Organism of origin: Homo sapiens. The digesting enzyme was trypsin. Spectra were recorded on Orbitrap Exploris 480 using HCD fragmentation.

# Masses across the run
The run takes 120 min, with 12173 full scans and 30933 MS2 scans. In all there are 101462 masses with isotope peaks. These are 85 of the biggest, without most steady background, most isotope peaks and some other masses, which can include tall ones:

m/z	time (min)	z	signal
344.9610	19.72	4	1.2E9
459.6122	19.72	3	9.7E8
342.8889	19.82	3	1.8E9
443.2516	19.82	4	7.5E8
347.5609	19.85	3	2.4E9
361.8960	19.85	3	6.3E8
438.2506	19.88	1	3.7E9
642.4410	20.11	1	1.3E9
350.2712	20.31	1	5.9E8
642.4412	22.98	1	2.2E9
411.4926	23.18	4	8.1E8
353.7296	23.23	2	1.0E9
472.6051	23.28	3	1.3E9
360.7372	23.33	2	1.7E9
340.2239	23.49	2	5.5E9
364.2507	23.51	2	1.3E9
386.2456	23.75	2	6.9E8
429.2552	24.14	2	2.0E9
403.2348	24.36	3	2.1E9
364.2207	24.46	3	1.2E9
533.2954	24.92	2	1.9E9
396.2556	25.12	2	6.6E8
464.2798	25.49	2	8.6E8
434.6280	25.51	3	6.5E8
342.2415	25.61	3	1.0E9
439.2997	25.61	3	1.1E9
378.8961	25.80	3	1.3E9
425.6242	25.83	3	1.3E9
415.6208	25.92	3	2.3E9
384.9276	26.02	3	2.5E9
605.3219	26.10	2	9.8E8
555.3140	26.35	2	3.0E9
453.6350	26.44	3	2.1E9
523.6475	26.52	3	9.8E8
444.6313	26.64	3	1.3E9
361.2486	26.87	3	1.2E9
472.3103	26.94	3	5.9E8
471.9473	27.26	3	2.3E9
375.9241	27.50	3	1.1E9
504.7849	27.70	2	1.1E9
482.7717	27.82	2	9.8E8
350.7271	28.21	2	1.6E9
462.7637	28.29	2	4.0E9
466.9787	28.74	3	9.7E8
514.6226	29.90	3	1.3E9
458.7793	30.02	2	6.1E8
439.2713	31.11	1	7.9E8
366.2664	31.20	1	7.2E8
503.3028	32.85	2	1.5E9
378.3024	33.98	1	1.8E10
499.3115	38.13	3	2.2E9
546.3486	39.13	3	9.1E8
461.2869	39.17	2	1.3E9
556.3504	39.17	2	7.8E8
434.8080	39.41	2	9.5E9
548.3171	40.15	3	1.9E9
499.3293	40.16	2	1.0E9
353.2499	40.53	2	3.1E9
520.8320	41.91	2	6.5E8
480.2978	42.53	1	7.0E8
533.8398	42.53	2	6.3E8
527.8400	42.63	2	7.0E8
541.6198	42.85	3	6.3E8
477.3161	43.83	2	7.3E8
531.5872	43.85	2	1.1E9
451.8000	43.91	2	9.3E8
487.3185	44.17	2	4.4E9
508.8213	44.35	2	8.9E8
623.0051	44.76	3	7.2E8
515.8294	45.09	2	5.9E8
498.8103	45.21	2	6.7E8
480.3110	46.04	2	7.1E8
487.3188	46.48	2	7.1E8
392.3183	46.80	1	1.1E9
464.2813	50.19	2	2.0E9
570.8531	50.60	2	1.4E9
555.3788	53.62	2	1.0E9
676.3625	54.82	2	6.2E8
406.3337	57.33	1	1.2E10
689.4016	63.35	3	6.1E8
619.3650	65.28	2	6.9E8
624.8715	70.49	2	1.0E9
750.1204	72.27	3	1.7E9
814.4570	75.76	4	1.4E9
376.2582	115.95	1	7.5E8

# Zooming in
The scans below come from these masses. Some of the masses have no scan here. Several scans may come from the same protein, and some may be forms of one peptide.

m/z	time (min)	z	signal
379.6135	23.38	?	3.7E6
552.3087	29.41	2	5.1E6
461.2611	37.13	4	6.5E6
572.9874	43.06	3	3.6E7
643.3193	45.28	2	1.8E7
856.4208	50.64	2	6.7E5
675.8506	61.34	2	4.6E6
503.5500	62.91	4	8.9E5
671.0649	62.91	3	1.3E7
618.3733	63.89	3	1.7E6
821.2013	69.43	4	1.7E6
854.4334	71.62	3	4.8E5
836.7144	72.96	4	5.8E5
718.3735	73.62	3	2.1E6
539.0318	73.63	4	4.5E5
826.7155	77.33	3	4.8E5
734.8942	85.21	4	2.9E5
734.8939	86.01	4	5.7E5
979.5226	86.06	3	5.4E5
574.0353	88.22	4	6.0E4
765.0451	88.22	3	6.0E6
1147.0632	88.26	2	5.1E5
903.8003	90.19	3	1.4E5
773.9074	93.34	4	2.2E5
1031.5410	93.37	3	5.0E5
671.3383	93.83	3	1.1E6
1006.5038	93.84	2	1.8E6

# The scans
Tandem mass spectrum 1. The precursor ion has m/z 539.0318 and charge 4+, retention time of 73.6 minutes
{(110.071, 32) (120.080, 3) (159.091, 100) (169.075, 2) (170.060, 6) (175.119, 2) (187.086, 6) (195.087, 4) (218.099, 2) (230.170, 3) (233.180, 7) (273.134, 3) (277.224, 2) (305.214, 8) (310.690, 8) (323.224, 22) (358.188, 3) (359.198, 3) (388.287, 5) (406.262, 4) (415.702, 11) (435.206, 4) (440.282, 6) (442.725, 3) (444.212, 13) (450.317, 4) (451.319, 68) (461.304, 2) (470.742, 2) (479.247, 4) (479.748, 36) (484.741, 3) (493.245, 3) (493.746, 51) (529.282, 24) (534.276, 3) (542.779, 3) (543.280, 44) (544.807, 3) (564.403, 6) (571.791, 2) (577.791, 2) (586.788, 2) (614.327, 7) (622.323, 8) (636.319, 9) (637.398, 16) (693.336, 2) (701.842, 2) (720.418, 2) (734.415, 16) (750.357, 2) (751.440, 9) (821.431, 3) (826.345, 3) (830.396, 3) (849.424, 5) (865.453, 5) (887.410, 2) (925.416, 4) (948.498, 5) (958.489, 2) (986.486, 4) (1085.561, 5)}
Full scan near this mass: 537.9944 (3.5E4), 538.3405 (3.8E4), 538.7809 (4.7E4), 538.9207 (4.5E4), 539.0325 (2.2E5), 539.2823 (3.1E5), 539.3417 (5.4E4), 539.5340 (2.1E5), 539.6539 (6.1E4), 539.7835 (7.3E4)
Proposed peptide: (+304.21)-HGTDDGVVWMNWK(+304.21) (99%)
From: Fibrinogen beta chain (FGB, P02675)
Interpreted peaks: imm(H) = 110.071 | imm(W) = 159.091 | tag ion = 305.214 | y2-NH3^2+ = 310.690 | b4^2+ = 358.188 | b5^2+ = 415.702 | b6-H2O^2+ = 435.206 | b6^2+ = 444.212 | y1 = 451.319 | b7-H2O^2+ = 484.741 | b7^2+ = 493.746 | b8-H2O^2+ = 534.276 | b8^2+ = 543.280 | b9^2+ = 636.319 | y2 = 637.398 | b10^2+ = 701.842 | y3-NH3 = 734.415 | y3 = 751.440 | b5 = 830.396 | y4-NH3 = 865.453 | b6 = 887.410 | a7 = 958.489 | b7 = 986.486 | b8 = 1085.561

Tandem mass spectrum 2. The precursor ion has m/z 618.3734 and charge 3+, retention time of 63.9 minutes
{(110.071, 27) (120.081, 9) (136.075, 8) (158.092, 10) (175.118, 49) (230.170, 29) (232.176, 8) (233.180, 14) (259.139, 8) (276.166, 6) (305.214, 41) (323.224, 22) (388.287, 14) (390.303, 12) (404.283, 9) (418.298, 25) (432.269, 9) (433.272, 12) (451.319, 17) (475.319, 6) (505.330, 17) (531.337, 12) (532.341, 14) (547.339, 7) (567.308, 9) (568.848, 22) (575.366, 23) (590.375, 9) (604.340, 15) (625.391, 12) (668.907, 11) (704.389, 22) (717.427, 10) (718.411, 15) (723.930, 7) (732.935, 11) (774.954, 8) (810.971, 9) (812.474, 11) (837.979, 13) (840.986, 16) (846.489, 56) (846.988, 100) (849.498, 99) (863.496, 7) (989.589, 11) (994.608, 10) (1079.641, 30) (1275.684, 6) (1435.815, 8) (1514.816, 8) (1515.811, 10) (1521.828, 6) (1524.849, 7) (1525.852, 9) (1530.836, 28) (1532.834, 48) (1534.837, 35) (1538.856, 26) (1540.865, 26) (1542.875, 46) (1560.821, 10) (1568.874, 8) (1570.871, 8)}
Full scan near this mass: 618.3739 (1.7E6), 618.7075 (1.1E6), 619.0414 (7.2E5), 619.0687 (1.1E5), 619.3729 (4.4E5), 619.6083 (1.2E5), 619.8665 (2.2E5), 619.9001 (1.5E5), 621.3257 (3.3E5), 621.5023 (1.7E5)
Proposed peptide: (+304.21)-LGNDK(+304.21)ISQLTR (99%)
From: Fibrinogen beta chain (FGB, P02675)
Interpreted peaks: y1-NH3 = 158.092 | y1 = 175.118 | y2-NH3 = 259.139 | y2 = 276.166 | tag ion = 305.214 | a1 = 390.303 | b1 = 418.298 | b2 = 475.319 | b5^2+ = 568.848 | y7^2+ = 575.366 | y5 = 604.340 | b6^2+ = 625.391 | b7^2+ = 668.907 | b4 = 704.389 | y6 = 717.427 | y10^2+ = 718.411 | b8-H2O^2+ = 723.930 | b8^2+ = 732.935 | y10 = 1435.815

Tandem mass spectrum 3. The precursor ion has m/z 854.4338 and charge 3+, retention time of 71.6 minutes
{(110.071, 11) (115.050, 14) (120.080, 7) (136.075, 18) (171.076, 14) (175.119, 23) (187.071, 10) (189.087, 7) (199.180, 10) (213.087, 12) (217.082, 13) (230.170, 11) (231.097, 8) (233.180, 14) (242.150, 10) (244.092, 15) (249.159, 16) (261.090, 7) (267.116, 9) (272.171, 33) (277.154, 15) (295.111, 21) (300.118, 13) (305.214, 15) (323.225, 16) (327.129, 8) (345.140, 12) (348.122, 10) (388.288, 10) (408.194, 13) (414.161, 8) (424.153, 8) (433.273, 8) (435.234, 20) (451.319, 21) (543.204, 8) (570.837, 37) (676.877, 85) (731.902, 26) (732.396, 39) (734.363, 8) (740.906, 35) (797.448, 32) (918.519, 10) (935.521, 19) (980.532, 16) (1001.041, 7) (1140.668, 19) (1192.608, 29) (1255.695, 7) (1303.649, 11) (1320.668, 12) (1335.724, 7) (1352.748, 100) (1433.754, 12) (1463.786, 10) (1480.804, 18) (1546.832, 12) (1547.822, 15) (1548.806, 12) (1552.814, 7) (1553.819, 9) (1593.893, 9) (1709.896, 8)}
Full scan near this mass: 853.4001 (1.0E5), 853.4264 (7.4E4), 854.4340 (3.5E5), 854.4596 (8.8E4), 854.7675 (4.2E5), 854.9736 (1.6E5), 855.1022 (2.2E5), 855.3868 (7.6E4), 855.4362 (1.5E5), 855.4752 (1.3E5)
Proposed peptide: GGETSEMYLIQPDSSVK(+304.21)PYR (99%)
From: Fibrinogen beta chain (FGB, P02675)
Interpreted peaks: b2 = 115.050 | imm(Y) = 136.075 | int. TS-H2O = 171.076 | y1 = 175.119 | int. GE = 187.071 | int. TS = 189.087 | int. PD = 213.087 | int. SE = 217.082 | int. ET = 231.097 | int. IQ = 242.150 | b3 = 244.092 | int. YL-CO = 249.159 | int. EM = 261.090 | int. MY-CO = 267.116 | int. YL = 277.154 | int. MY = 295.111 | int. PDS = 300.118 | tag ion = 305.214 | b4-H2O = 327.129 | b4 = 345.140 | int. SEM = 348.122 | int. MYL = 408.194 | b5-H2O = 414.161 | int. EMY = 424.153 | y3 = 435.234 | b6-H2O = 543.204 | y7^2+ = 570.837 | y9^2+ = 676.877 | y10-H2O^2+ = 731.902 | y10-NH3^2+ = 732.396 | y10^2+ = 740.906 | y11^2+ = 797.448 | int. PDSSVK(+304.21) = 918.519 | y13^2+ = 935.521 | y14^2+ = 1001.041 | y7 = 1140.668 | y8 = 1255.695 | y9-NH3 = 1335.724 | y9 = 1352.748 | y10-NH3 = 1463.786 | y10 = 1480.804 | y11 = 1593.893

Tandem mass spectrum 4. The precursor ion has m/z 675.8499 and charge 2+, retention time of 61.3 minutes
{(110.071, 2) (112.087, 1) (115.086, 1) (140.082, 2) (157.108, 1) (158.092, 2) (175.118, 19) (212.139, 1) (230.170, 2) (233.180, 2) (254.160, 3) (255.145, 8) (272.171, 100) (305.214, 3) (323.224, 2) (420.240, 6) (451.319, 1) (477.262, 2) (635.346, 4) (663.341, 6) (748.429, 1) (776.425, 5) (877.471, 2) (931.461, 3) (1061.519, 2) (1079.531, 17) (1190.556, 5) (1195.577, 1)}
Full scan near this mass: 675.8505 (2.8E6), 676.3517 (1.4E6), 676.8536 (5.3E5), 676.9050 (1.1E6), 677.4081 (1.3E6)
Proposed peptide: (+304.21)-DGWLTSDPR (99%)
From: Fibrinogen beta chain (FGB, P02675)
Interpreted peaks: imm(R-NH3) = 112.087 | y1-H2O = 157.108 | y1-NH3 = 158.092 | y1 = 175.118 | y2-H2O = 254.160 | y2-NH3 = 255.145 | y2 = 272.171 | tag ion = 305.214 | b1 = 420.240 | b2 = 477.262 | a3 = 635.346 | b3 = 663.341 | a4 = 748.429 | b4 = 776.425 | b5 = 877.471 | y8 = 931.461 | b7-H2O = 1061.519 | b7 = 1079.531

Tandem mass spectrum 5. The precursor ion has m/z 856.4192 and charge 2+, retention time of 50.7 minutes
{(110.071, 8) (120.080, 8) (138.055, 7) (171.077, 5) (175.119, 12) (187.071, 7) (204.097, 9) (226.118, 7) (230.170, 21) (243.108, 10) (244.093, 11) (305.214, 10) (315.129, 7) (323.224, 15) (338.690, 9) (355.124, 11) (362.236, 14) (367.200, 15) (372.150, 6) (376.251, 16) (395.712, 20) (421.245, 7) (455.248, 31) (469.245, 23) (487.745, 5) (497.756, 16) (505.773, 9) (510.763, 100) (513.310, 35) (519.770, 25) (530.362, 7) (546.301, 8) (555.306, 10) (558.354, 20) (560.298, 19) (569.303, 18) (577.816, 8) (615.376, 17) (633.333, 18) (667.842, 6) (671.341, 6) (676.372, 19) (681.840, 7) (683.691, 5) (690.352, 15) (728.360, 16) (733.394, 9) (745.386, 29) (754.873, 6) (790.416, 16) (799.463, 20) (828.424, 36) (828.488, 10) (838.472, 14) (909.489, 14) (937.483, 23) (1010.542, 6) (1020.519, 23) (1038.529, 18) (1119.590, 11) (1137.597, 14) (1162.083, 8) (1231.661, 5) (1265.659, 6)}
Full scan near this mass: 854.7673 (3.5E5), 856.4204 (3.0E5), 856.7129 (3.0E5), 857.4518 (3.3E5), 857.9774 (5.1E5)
Proposed peptide: (+304.21)-AHYGGFTVQNEAN (99%)
From: Fibrinogen beta chain (FGB, P02675)
Interpreted peaks: imm(H) = 110.071 | imm(F) = 120.080 | y2-NH3 = 187.071 | y2 = 204.097 | int. QN = 243.108 | int. NE = 244.093 | tag ion = 305.214 | y3-H2O = 315.129 | int. QNE = 372.150 | b1 = 376.251 | b6^2+ = 469.245 | b7-H2O^2+ = 510.763 | b2 = 513.310 | b7^2+ = 519.770 | b8-H2O^2+ = 560.298 | b8^2+ = 569.303 | b9^2+ = 633.333 | b3 = 676.372 | b10-NH3^2+ = 681.840 | b10^2+ = 690.352 | b4 = 733.394 | b11^2+ = 754.873 | b5 = 790.416 | a6 = 909.489 | b6 = 937.483 | a7 = 1010.542 | b7-H2O = 1020.519 | b7 = 1038.529 | b8-H2O = 1119.590 | b8 = 1137.597 | b9 = 1265.659

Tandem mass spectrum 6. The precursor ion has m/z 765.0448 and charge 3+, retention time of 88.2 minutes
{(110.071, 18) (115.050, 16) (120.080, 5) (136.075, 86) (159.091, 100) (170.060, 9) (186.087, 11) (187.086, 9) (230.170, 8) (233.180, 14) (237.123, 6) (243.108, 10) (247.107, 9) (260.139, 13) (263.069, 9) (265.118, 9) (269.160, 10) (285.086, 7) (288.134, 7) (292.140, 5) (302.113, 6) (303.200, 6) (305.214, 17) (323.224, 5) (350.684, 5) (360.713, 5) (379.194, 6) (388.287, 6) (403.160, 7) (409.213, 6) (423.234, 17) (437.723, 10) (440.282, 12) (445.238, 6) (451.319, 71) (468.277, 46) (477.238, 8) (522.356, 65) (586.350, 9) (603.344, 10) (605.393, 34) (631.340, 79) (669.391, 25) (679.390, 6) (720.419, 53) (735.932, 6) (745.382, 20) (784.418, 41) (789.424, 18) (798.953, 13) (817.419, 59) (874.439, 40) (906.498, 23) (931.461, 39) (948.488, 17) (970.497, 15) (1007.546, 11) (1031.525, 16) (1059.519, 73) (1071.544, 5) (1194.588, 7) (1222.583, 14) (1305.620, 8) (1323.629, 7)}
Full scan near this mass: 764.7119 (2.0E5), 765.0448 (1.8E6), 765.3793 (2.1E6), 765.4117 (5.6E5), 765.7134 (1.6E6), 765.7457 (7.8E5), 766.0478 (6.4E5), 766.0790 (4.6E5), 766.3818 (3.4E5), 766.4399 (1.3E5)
Proposed peptide: (+304.21)-YYWGGQYTWDM(+15.99)AK(+304.21) (99%)
From: Fibrinogen beta chain (FGB, P02675)
Interpreted peaks: int. GG = 115.050 | imm(Y) = 136.075 | imm(W) = 159.091 | int. GQ = 186.087 | int. YT-CO = 237.123 | int. GGQ = 243.108 | int. YT-H2O = 247.107 | int. TW-CO = 260.139 | int. DM(+15.99) = 263.069 | int. YT = 265.118 | int. TW = 288.134 | int. WD = 302.113 | tag ion = 305.214 | int. TWD = 403.160 | a1 = 440.282 | y1 = 451.319 | b1 = 468.277 | y5-NH3^2+ = 477.238 | y2 = 522.356 | a2 = 603.344 | y3-CH4SO = 605.393 | b2 = 631.340 | y3 = 669.391 | y4-CH4SO = 720.419 | y4 = 784.418 | a3 = 789.424 | b3 = 817.419 | b4 = 874.439 | y5-CH4SO = 906.498 | b5 = 931.461 | y5 = 970.497 | y6-CH4SO = 1007.546 | a6 = 1031.525 | b6 = 1059.519 | y6 = 1071.544 | a7 = 1194.588 | b7 = 1222.583 | b8-H2O = 1305.620 | b8 = 1323.629

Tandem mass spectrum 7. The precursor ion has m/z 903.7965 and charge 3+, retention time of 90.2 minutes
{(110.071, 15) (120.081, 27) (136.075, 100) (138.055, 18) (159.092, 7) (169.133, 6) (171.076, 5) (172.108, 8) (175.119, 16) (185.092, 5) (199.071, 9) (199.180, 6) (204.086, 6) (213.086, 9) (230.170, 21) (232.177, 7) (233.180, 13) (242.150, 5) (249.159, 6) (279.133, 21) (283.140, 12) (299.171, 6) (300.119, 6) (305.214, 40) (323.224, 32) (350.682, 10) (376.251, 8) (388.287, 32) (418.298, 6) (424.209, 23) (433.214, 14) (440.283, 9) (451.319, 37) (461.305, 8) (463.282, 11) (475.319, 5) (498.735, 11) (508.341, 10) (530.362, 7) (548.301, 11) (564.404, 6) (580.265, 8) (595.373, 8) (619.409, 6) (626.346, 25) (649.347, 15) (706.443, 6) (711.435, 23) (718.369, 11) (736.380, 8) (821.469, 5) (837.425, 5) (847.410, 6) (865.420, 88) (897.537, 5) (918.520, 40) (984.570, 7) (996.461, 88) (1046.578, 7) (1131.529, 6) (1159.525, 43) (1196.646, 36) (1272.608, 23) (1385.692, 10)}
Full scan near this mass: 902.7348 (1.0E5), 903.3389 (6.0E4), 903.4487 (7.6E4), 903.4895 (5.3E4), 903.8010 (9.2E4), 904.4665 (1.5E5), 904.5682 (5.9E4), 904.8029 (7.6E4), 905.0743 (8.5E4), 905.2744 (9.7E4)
Proposed peptide: (+304.21)-GGETSEMYLIQPDSSVK(+304.21)PY (99%)
From: Fibrinogen beta chain (FGB, P02675)
Interpreted peaks: imm(Y) = 136.075 | int. PD-CO = 185.092 | int. PD = 213.086 | int. IQ = 242.150 | y2 = 279.133 | int. PDS = 300.119 | tag ion = 305.214 | int. K(+304.21)P = 530.362 | b3 = 548.301 | int. SVK(+304.21) = 619.409 | b4 = 649.347 | int. SSVK(+304.21) = 706.443 | y3 = 711.435 | b5-H2O = 718.369 | b5 = 736.380 | a6 = 837.425 | b6-H2O = 847.410 | b6 = 865.420 | y5 = 897.537 | int. PDSSVK(+304.21) = 918.520 | y6 = 984.570 | b7 = 996.461 | a8 = 1131.529 | b8 = 1159.525 | y8 = 1196.646 | b9 = 1272.608 | b10 = 1385.692

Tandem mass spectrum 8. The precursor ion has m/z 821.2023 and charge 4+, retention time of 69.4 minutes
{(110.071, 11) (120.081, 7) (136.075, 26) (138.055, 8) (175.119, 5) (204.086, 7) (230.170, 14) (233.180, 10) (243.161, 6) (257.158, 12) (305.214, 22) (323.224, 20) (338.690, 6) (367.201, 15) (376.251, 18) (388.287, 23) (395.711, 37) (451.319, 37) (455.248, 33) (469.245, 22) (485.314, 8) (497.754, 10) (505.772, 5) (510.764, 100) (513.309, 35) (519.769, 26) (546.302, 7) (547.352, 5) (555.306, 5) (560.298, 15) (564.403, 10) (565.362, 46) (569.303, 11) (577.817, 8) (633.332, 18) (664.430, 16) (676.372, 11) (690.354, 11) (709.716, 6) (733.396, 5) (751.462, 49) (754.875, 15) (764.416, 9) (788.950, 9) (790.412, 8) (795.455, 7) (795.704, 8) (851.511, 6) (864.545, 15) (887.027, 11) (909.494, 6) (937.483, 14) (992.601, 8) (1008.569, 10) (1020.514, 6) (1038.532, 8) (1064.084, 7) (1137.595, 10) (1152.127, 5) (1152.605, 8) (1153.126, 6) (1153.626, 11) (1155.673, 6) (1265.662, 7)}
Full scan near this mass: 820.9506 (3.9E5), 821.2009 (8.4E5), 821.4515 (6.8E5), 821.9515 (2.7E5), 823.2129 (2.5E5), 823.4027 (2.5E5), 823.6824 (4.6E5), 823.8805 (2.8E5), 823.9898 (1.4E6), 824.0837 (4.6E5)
Proposed peptide: (+304.21)-AHYGGFTVQNEANK(+304.21)YQISVNK(+304.21) with an M+1 precursor (99%)
From: Fibrinogen beta chain (FGB, P02675)
Interpreted peaks: imm(H) = 110.071 | imm(F) = 120.081 | imm(Y) = 136.075 | b2^2+ = 257.158 | tag ion = 305.214 | b3^2+ = 338.690 | b4^2+ = 367.201 | b1 = 376.251 | b5^2+ = 395.711 | y1 = 451.319 | b6^2+ = 469.245 | a2 = 485.314 | b7-H2O^2+ = 510.764 | b2 = 513.309 | b7^2+ = 519.769 | y2-H2O = 547.352 | b8-H2O^2+ = 560.298 | y2 = 565.362 | b8^2+ = 569.303 | b9^2+ = 633.332 | y3 = 664.430 | b3 = 676.372 | b10^2+ = 690.354 | b4 = 733.396 | y4 = 751.462 | b11^2+ = 754.875 | b5 = 790.412 | y9^2+ = 851.511 | y5 = 864.545 | y10^2+ = 887.027 | a6 = 909.494 | b6 = 937.483 | y6 = 992.601 | y12^2+ = 1008.569 | b7-H2O = 1020.514 | b7 = 1038.532 | y13-NH3^2+ = 1064.084 | b8 = 1137.595 | y7 = 1155.673 | b9 = 1265.662

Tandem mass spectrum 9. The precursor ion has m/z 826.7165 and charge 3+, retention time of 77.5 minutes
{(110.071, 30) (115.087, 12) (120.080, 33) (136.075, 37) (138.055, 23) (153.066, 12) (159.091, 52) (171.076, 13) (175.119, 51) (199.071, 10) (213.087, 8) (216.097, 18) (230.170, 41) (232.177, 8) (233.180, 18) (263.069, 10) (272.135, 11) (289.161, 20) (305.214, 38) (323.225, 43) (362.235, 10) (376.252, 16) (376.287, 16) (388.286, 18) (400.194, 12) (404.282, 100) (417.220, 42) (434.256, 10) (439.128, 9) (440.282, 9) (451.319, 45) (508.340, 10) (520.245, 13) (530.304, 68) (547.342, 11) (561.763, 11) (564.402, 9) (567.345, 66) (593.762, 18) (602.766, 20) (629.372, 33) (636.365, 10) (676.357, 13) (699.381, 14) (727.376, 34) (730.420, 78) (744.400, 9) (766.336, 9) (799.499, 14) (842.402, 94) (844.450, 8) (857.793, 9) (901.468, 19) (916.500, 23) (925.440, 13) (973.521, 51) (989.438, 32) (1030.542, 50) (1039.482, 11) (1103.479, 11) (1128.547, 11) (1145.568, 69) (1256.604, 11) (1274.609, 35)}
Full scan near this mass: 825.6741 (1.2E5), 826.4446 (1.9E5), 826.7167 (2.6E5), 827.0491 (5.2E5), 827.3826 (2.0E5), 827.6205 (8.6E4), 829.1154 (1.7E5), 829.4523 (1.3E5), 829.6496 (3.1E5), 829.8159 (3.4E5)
Proposed peptide: (+304.21)-VYC(+57.02)DM(+15.99)NTEN(+0.98)GGWTVIQNR (99%)
From: Fibrinogen beta chain (FGB, P02675)
Interpreted peaks: imm(Y) = 136.075 | imm(W) = 159.091 | y1 = 175.119 | int. NT = 216.097 | int. DM(+15.99) = 263.069 | y2-NH3 = 272.135 | y2 = 289.161 | tag ion = 305.214 | a1 = 376.287 | y3-NH3 = 400.194 | b1 = 404.282 | y3 = 417.220 | int. YC(+57.02)D = 439.128 | y4 = 530.304 | b2 = 567.345 | y5 = 629.372 | a3 = 699.381 | b3 = 727.376 | y6 = 730.420 | b4 = 842.402 | y7 = 916.500 | b5-CH4SO = 925.440 | y8 = 973.521 | b5 = 989.438 | y9 = 1030.542 | b6-CH4SO = 1039.482 | b6 = 1103.479 | y10-NH3 = 1128.547 | y10 = 1145.568 | y11-H2O = 1256.604 | y11 = 1274.609

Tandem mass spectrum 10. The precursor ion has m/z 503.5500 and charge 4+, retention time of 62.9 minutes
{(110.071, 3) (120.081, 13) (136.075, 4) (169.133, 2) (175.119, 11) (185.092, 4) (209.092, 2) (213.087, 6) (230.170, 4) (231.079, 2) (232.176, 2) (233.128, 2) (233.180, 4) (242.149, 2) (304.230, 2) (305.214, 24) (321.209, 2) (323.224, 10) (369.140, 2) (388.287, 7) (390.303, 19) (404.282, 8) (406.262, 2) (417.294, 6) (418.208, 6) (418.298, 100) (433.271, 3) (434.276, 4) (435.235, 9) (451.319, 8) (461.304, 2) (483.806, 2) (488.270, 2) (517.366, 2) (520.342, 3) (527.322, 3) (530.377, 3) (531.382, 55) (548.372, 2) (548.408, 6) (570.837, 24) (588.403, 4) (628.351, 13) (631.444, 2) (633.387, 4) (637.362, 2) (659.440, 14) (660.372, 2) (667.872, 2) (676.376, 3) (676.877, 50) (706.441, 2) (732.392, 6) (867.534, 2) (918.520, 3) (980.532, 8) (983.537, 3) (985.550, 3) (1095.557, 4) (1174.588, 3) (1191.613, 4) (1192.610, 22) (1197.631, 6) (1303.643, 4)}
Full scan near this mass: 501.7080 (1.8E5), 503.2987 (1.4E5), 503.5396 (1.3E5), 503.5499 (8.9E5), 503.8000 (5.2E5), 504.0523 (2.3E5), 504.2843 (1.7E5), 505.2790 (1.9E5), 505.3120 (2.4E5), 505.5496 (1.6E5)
Against scan 3, the neutral mass is about 550.11 Da lighter. The peaks in common include that scan's y1, y3, y7^2+ and y9^2+.
Proposed peptide: (+304.21)-LIQPDSSVK(+304.21)PYR (99%)
From: Fibrinogen beta chain (FGB, P02675)
Interpreted peaks: imm(Y) = 136.075 | y1 = 175.119 | int. PD-CO = 185.092 | int. PD = 213.087 | int. IQ = 242.149 | tag ion = 305.214 | a1 = 390.303 | y3-NH3 = 418.208 | b1 = 418.298 | y4^2+ = 434.276 | y3 = 435.235 | y5^2+ = 483.806 | y6^2+ = 527.322 | b2 = 531.382 | y7^2+ = 570.837 | y8^2+ = 628.351 | a3 = 631.444 | b3 = 659.440 | y9-H2O^2+ = 667.872 | y9^2+ = 676.877 | int. SSVK(+304.21) = 706.441 | y10-NH3^2+ = 732.392 | y4 = 867.534 | int. PDSSVK(+304.21) = 918.520

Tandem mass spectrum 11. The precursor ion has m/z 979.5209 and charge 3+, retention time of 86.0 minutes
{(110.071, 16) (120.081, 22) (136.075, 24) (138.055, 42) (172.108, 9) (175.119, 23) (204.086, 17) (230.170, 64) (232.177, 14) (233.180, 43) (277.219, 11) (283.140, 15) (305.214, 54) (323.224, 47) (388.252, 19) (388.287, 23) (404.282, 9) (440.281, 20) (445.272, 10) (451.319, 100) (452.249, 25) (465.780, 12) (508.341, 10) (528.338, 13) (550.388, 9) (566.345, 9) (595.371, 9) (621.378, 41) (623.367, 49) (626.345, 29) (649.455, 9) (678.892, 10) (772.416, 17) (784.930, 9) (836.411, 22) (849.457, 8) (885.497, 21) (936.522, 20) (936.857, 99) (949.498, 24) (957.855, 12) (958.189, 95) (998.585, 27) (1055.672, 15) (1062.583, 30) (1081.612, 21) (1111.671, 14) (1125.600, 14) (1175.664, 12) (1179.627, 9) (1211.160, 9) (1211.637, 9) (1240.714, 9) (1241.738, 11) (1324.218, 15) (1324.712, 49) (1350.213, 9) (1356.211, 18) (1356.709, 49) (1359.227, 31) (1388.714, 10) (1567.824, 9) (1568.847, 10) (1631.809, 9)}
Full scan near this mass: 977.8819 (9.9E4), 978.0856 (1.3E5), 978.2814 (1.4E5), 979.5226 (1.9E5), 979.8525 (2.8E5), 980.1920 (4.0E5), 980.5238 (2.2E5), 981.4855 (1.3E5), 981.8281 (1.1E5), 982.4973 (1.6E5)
Proposed peptide: (+304.21)-M(+15.99)GPTELLIEM(+15.99)EDWK(+304.21)GDK(+304.21) (99%)
From: Fibrinogen beta chain (FGB, P02675)
Interpreted peaks: tag ion = 305.214 | b2-CH4SO = 445.272 | y1 = 451.319 | b1 = 452.249 | y4^2+ = 528.338 | y2 = 566.345 | y5^2+ = 621.378 | y3 = 623.367 | y6^2+ = 678.892 | b5-CH4SO = 772.416 | b5 = 836.411 | b6-CH4SO = 885.497 | b6 = 949.498 | precursor-CH4SO^3+ = 958.189 | b7-CH4SO = 998.585 | y4 = 1055.672 | b7 = 1062.583 | b8-CH4SO = 1111.671 | b8 = 1175.664 | b9-CH4SO = 1240.714 | y5 = 1241.738 | y8-CH4SO = 1568.847 | b12-CH4SO = 1631.809

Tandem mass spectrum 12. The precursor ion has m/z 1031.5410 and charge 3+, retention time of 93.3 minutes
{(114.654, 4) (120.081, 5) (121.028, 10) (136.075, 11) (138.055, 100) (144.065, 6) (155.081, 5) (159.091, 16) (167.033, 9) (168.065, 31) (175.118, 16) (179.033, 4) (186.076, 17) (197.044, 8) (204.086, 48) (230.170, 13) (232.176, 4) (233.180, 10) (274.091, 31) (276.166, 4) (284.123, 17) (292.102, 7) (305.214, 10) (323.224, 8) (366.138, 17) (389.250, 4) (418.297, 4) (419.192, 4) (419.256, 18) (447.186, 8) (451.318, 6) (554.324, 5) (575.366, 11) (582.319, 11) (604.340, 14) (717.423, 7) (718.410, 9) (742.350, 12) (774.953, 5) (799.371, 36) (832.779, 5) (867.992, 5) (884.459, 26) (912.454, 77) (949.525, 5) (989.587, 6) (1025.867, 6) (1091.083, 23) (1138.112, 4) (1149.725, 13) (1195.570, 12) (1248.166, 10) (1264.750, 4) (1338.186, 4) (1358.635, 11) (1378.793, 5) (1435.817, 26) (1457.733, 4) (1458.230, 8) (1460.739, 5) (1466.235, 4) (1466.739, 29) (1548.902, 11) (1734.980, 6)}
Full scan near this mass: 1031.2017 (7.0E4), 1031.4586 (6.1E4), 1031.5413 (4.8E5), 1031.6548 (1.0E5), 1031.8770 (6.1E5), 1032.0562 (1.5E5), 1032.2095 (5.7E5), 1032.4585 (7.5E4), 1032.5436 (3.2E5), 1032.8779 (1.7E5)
Compared with scan 2, the neutral mass is about 1239.50 Da heavier. Shared peaks include that scan's y1, y2, y5, y6, y7^2+, y10 and y10^2+.
Proposed peptide: (+304.21)-NYC(+57.02)GLPGEYWLGNDK(+304.21)ISQLTR (99%)
From: Fibrinogen beta chain (FGB, P02675)
Interpreted peaks: imm(Y) = 136.075 | int. PG = 155.081 | imm(W) = 159.091 | y1 = 175.118 | y2 = 276.166 | int. PGE = 284.123 | tag ion = 305.214 | y3 = 389.250 | b1 = 419.256 | int. PGEY = 447.186 | a2 = 554.324 | y7^2+ = 575.366 | b2 = 582.319 | y5 = 604.340 | y6 = 717.423 | y10^2+ = 718.410 | b3 = 742.350 | y11^2+ = 774.953 | b4 = 799.371 | y12^2+ = 867.992 | a5 = 884.459 | b5 = 912.454 | y13^2+ = 949.525 | precursor-NH3^3+ = 1025.867 | y16^2+ = 1091.083 | y7 = 1149.725 | b8 = 1195.570 | y8 = 1264.750 | b9 = 1358.635 | y9 = 1378.793 | y10 = 1435.817 | y11 = 1548.902 | y12 = 1734.980

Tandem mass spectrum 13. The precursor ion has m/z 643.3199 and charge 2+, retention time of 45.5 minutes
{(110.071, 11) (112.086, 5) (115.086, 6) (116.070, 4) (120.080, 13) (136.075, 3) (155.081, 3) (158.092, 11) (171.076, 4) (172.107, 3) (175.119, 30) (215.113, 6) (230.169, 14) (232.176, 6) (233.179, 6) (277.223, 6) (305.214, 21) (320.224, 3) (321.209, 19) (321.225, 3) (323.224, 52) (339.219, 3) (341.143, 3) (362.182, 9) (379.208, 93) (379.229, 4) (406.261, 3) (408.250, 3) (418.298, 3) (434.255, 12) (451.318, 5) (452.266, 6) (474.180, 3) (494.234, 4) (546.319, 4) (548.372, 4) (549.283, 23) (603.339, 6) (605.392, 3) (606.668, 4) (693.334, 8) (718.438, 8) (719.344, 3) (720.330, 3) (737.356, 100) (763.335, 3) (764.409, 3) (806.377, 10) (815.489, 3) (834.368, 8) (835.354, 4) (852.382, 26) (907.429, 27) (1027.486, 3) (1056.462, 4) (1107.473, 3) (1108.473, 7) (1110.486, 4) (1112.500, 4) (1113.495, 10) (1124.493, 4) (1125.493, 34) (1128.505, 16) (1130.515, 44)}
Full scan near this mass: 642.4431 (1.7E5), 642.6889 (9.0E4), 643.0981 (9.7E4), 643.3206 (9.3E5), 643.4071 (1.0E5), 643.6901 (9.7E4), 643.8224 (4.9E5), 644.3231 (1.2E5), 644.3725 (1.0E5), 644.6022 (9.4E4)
Proposed peptide: (+304.21)-Q(+0.98)DGSVDFGR (99%)
From: Fibrinogen beta chain (FGB, P02675)
Interpreted peaks: imm(R-NH3) = 112.086 | imm(F) = 120.080 | y1-NH3 = 158.092 | y1 = 175.119 | y2-NH3 = 215.113 | tag ion = 305.214 | y3-NH3 = 362.182 | y3 = 379.208 | a1 = 406.261 | b1 = 434.255 | y4 = 494.234 | b2 = 549.283 | b4 = 693.334 | y7-H2O = 719.344 | y7-NH3 = 720.330 | y7 = 737.356 | y8-H2O = 834.368 | y8-NH3 = 835.354 | y8 = 852.382 | b6 = 907.429

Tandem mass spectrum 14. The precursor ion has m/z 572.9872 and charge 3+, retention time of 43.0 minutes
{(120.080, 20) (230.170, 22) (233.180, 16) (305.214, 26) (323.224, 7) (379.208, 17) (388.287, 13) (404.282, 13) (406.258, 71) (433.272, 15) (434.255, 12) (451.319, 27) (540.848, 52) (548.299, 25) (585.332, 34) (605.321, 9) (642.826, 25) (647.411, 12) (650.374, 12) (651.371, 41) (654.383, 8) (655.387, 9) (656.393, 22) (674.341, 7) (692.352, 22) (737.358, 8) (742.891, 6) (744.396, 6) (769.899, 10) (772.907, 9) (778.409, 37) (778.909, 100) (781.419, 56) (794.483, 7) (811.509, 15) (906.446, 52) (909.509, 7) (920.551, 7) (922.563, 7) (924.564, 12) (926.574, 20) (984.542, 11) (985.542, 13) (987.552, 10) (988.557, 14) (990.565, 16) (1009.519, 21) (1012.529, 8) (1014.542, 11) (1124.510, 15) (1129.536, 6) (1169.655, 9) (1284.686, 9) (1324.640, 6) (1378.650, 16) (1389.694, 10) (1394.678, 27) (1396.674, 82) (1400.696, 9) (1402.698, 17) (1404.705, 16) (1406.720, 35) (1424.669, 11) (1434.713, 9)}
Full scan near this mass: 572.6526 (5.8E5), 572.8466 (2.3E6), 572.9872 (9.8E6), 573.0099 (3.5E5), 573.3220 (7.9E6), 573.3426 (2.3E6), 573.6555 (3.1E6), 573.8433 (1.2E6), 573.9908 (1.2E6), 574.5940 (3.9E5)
Proposed peptide: (+304.21)-QDGSVDFGRK(+304.21) (99%)
From: Fibrinogen beta chain (FGB, P02675)
Interpreted peaks: imm(F) = 120.080 | tag ion = 305.214 | y4^2+ = 406.258 | b1 = 433.272 | y1 = 451.319 | b2 = 548.299 | y8^2+ = 585.332 | b3 = 605.321 | y3-NH3 = 647.411 | b4-H2O = 674.341 | b4 = 692.352 | y4-NH3 = 794.483 | y4 = 811.509 | b6 = 906.446 | y5-NH3 = 909.509 | y8 = 1169.655 | y9 = 1284.686

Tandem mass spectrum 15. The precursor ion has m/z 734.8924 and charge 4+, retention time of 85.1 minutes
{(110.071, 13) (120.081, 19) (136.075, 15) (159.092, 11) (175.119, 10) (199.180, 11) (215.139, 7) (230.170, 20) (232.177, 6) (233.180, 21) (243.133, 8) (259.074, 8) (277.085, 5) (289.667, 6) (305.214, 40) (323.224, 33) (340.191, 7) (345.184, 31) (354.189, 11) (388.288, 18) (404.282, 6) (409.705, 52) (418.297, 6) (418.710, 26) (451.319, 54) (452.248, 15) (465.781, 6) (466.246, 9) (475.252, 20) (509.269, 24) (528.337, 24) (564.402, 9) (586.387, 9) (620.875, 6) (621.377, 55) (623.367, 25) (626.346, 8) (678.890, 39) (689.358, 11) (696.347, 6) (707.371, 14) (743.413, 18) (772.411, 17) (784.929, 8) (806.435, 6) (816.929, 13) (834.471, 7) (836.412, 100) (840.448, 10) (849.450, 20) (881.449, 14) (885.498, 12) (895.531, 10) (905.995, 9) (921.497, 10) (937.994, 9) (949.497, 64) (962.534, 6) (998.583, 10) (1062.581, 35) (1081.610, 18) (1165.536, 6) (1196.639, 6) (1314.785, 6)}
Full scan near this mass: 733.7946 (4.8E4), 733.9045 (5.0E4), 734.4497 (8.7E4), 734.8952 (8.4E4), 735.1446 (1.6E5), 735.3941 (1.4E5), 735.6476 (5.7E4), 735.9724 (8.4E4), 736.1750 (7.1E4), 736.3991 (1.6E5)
Same neutral mass as scan 11, in a different charge state. Shared peaks include scan 11's b5, b6, b7, y1, y3, y4^2+, y5^2+ and y6^2+.
Proposed peptide: (+304.21)-M(+15.99)GPTELLIEM(+15.99)EDWK(+304.21)GDK(+304.21) (99%)
From: Fibrinogen beta chain (FGB, P02675)
Interpreted peaks: imm(W) = 159.092 | int. EL-CO = 215.139 | int. EL = 243.133 | int. EM(+15.99)-H2O = 259.074 | int. EM(+15.99) = 277.085 | tag ion = 305.214 | y1 = 451.319 | b1 = 452.248 | b2 = 509.269 | y4^2+ = 528.337 | y5^2+ = 621.377 | y3 = 623.367 | y6^2+ = 678.890 | b4-H2O = 689.358 | b4 = 707.371 | y7^2+ = 743.413 | b5-CH4SO = 772.411 | y8-CH4SO^2+ = 784.929 | y8^2+ = 816.929 | b5 = 836.412 | y9-CH4SO^2+ = 849.450 | y9^2+ = 881.449 | b6-CH4SO = 885.498 | y10-CH4SO^2+ = 905.995 | a6 = 921.497 | y10^2+ = 937.994 | b6 = 949.497 | b7-CH4SO = 998.583 | b7 = 1062.581

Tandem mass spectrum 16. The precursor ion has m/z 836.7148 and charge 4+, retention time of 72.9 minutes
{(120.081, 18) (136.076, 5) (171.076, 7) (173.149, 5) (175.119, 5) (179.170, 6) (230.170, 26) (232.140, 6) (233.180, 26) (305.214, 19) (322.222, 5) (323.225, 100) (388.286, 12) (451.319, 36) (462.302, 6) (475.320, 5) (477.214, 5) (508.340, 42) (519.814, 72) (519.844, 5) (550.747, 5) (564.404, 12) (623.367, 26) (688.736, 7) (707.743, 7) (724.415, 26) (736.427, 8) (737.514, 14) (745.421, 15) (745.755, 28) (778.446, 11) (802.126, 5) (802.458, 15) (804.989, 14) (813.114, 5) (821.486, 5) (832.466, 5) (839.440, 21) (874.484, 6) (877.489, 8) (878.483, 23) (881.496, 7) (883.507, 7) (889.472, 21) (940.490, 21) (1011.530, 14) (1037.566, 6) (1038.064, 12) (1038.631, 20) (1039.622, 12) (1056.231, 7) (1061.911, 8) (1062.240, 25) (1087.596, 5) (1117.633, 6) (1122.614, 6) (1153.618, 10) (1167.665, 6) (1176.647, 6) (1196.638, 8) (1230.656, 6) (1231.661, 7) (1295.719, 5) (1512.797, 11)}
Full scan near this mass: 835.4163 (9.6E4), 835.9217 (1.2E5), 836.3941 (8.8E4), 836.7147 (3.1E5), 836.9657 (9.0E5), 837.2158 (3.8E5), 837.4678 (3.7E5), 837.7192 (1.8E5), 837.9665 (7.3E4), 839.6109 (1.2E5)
Proposed peptide: (+304.21)-K(+304.21)WDPYK(+304.21)QGFGNVATN(+0.98)TDGK(+304.21) (99%)
From: Fibrinogen beta chain (FGB, P02675)
Interpreted peaks: imm(F) = 120.081 | imm(Y) = 136.076 | tag ion = 305.214 | y1 = 451.319 | b2^2+ = 462.302 | y2 = 508.340 | b3^2+ = 519.814 | y3 = 623.367 | y4 = 724.415 | b1 = 737.514 | b11^3+ = 745.421 | b11^3+ iso1 = 745.755 | b12^3+ = 778.446 | b13^3+ = 802.126 | b13^3+ iso1 = 802.458 | int. PYK(+304.21)Q = 821.486 | precursor-NH3^4+ = 832.466 | y5 = 839.440 | y6 = 940.490 | y7 = 1011.530 | b3 = 1038.631 | b11^2+ = 1117.633 | y16^2+ = 1153.618

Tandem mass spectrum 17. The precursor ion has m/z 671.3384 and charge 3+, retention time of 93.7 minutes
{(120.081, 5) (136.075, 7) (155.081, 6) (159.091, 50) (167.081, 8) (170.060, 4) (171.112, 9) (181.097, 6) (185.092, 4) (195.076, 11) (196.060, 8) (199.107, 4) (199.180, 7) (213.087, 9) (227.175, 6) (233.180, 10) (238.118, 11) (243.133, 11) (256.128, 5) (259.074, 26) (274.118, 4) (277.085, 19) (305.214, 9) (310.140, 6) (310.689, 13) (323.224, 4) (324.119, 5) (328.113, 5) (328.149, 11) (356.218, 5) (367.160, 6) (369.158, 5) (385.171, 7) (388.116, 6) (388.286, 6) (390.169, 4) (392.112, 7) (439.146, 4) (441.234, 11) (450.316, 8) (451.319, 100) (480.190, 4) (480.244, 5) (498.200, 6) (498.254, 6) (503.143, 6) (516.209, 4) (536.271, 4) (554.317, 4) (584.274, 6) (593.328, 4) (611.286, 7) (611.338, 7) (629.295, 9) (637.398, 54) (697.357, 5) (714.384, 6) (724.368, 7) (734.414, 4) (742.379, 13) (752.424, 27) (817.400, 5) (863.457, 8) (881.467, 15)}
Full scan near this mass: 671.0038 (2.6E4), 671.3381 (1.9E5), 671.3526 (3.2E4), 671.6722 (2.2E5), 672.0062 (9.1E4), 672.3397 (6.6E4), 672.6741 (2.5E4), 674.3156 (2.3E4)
Proposed peptide: MGPTELLIEM(+15.99)EDWK(+304.21) (99%)
From: Fibrinogen beta chain (FGB, P02675)
Interpreted peaks: int. GP = 155.081 | imm(W) = 159.091 | int. PT-CO = 171.112 | int. PT-H2O = 181.097 | int. PT = 199.107 | int. LL-CO = 199.180 | int. LL = 227.175 | int. GPT-H2O = 238.118 | int. EL = 243.133 | int. GPT = 256.128 | int. EM(+15.99)-H2O = 259.074 | int. EM(+15.99) = 277.085 | tag ion = 305.214 | int. PTE-H2O = 310.140 | y2-NH3^2+ = 310.689 | int. PTE = 328.149 | int. ELL = 356.218 | b4-H2O = 369.158 | int. GPTE = 385.171 | int. IEM(+15.99) = 390.169 | int. M(+15.99)ED = 392.112 | y4^2+ = 441.234 | y1 = 451.319 | b5-H2O = 498.200 | b5 = 516.209 | int. PTELL = 554.317 | b6-H2O = 611.286 | b6 = 629.295 | y2 = 637.398 | a7 = 714.384 | b7-H2O = 724.368 | y3-H2O = 734.414 | b7 = 742.379 | y3 = 752.424 | y4-H2O = 863.457 | y4 = 881.467

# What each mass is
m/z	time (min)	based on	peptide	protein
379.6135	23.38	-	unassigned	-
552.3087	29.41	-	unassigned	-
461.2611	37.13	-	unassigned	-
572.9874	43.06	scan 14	(+304.21)-QDGSVDFGRK(+304.21)	FGB
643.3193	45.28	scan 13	(+304.21)-Q(+0.98)DGSVDFGR	FGB
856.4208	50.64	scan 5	(+304.21)-AHYGGFTVQNEAN	FGB
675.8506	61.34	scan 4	(+304.21)-DGWLTSDPR	FGB
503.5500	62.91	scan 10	(+304.21)-LIQPDSSVK(+304.21)PYR	FGB
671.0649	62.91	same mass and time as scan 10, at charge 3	(+304.21)-LIQPDSSVK(+304.21)PYR	FGB
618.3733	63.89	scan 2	(+304.21)-LGNDK(+304.21)ISQLTR	FGB
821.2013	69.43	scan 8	(+304.21)-AHYGGFTVQNEANK(+304.21)YQISVNK(+304.21) with an M+1 precursor	FGB
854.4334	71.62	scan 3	GGETSEMYLIQPDSSVK(+304.21)PYR	FGB
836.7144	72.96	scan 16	(+304.21)-K(+304.21)WDPYK(+304.21)QGFGNVATN(+0.98)TDGK(+304.21)	FGB
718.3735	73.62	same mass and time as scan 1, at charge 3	(+304.21)-HGTDDGVVWMNWK(+304.21)	FGB
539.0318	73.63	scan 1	(+304.21)-HGTDDGVVWMNWK(+304.21)	FGB
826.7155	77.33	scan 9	(+304.21)-VYC(+57.02)DM(+15.99)NTEN(+0.98)GGWTVIQNR	FGB
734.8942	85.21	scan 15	(+304.21)-M(+15.99)GPTELLIEM(+15.99)EDWK(+304.21)GDK(+304.21)	FGB
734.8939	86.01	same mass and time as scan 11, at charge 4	(+304.21)-M(+15.99)GPTELLIEM(+15.99)EDWK(+304.21)GDK(+304.21)	FGB
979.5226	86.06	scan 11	(+304.21)-M(+15.99)GPTELLIEM(+15.99)EDWK(+304.21)GDK(+304.21)	FGB
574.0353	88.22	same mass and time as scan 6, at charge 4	(+304.21)-YYWGGQYTWDM(+15.99)AK(+304.21)	FGB
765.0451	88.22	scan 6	(+304.21)-YYWGGQYTWDM(+15.99)AK(+304.21)	FGB
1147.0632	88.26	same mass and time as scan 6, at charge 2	(+304.21)-YYWGGQYTWDM(+15.99)AK(+304.21)	FGB
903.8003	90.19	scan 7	(+304.21)-GGETSEMYLIQPDSSVK(+304.21)PY	FGB
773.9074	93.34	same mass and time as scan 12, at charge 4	(+304.21)-NYC(+57.02)GLPGEYWLGNDK(+304.21)ISQLTR	FGB
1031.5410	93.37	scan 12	(+304.21)-NYC(+57.02)GLPGEYWLGNDK(+304.21)ISQLTR	FGB
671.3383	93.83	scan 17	MGPTELLIEM(+15.99)EDWK(+304.21)	FGB
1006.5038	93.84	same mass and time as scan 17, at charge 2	MGPTELLIEM(+15.99)EDWK(+304.21)	FGB

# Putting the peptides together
- Scans 1, 2, 3, 4, 5, 6, 7, 8, 9, 10, 11, 12, 13, 14, 15, 16 and 17: 16 peptides of Fibrinogen beta chain (FGB, P02675). These scans cover residues 248-351, 354-374, 413-421 and 446-471 of its 491 residues.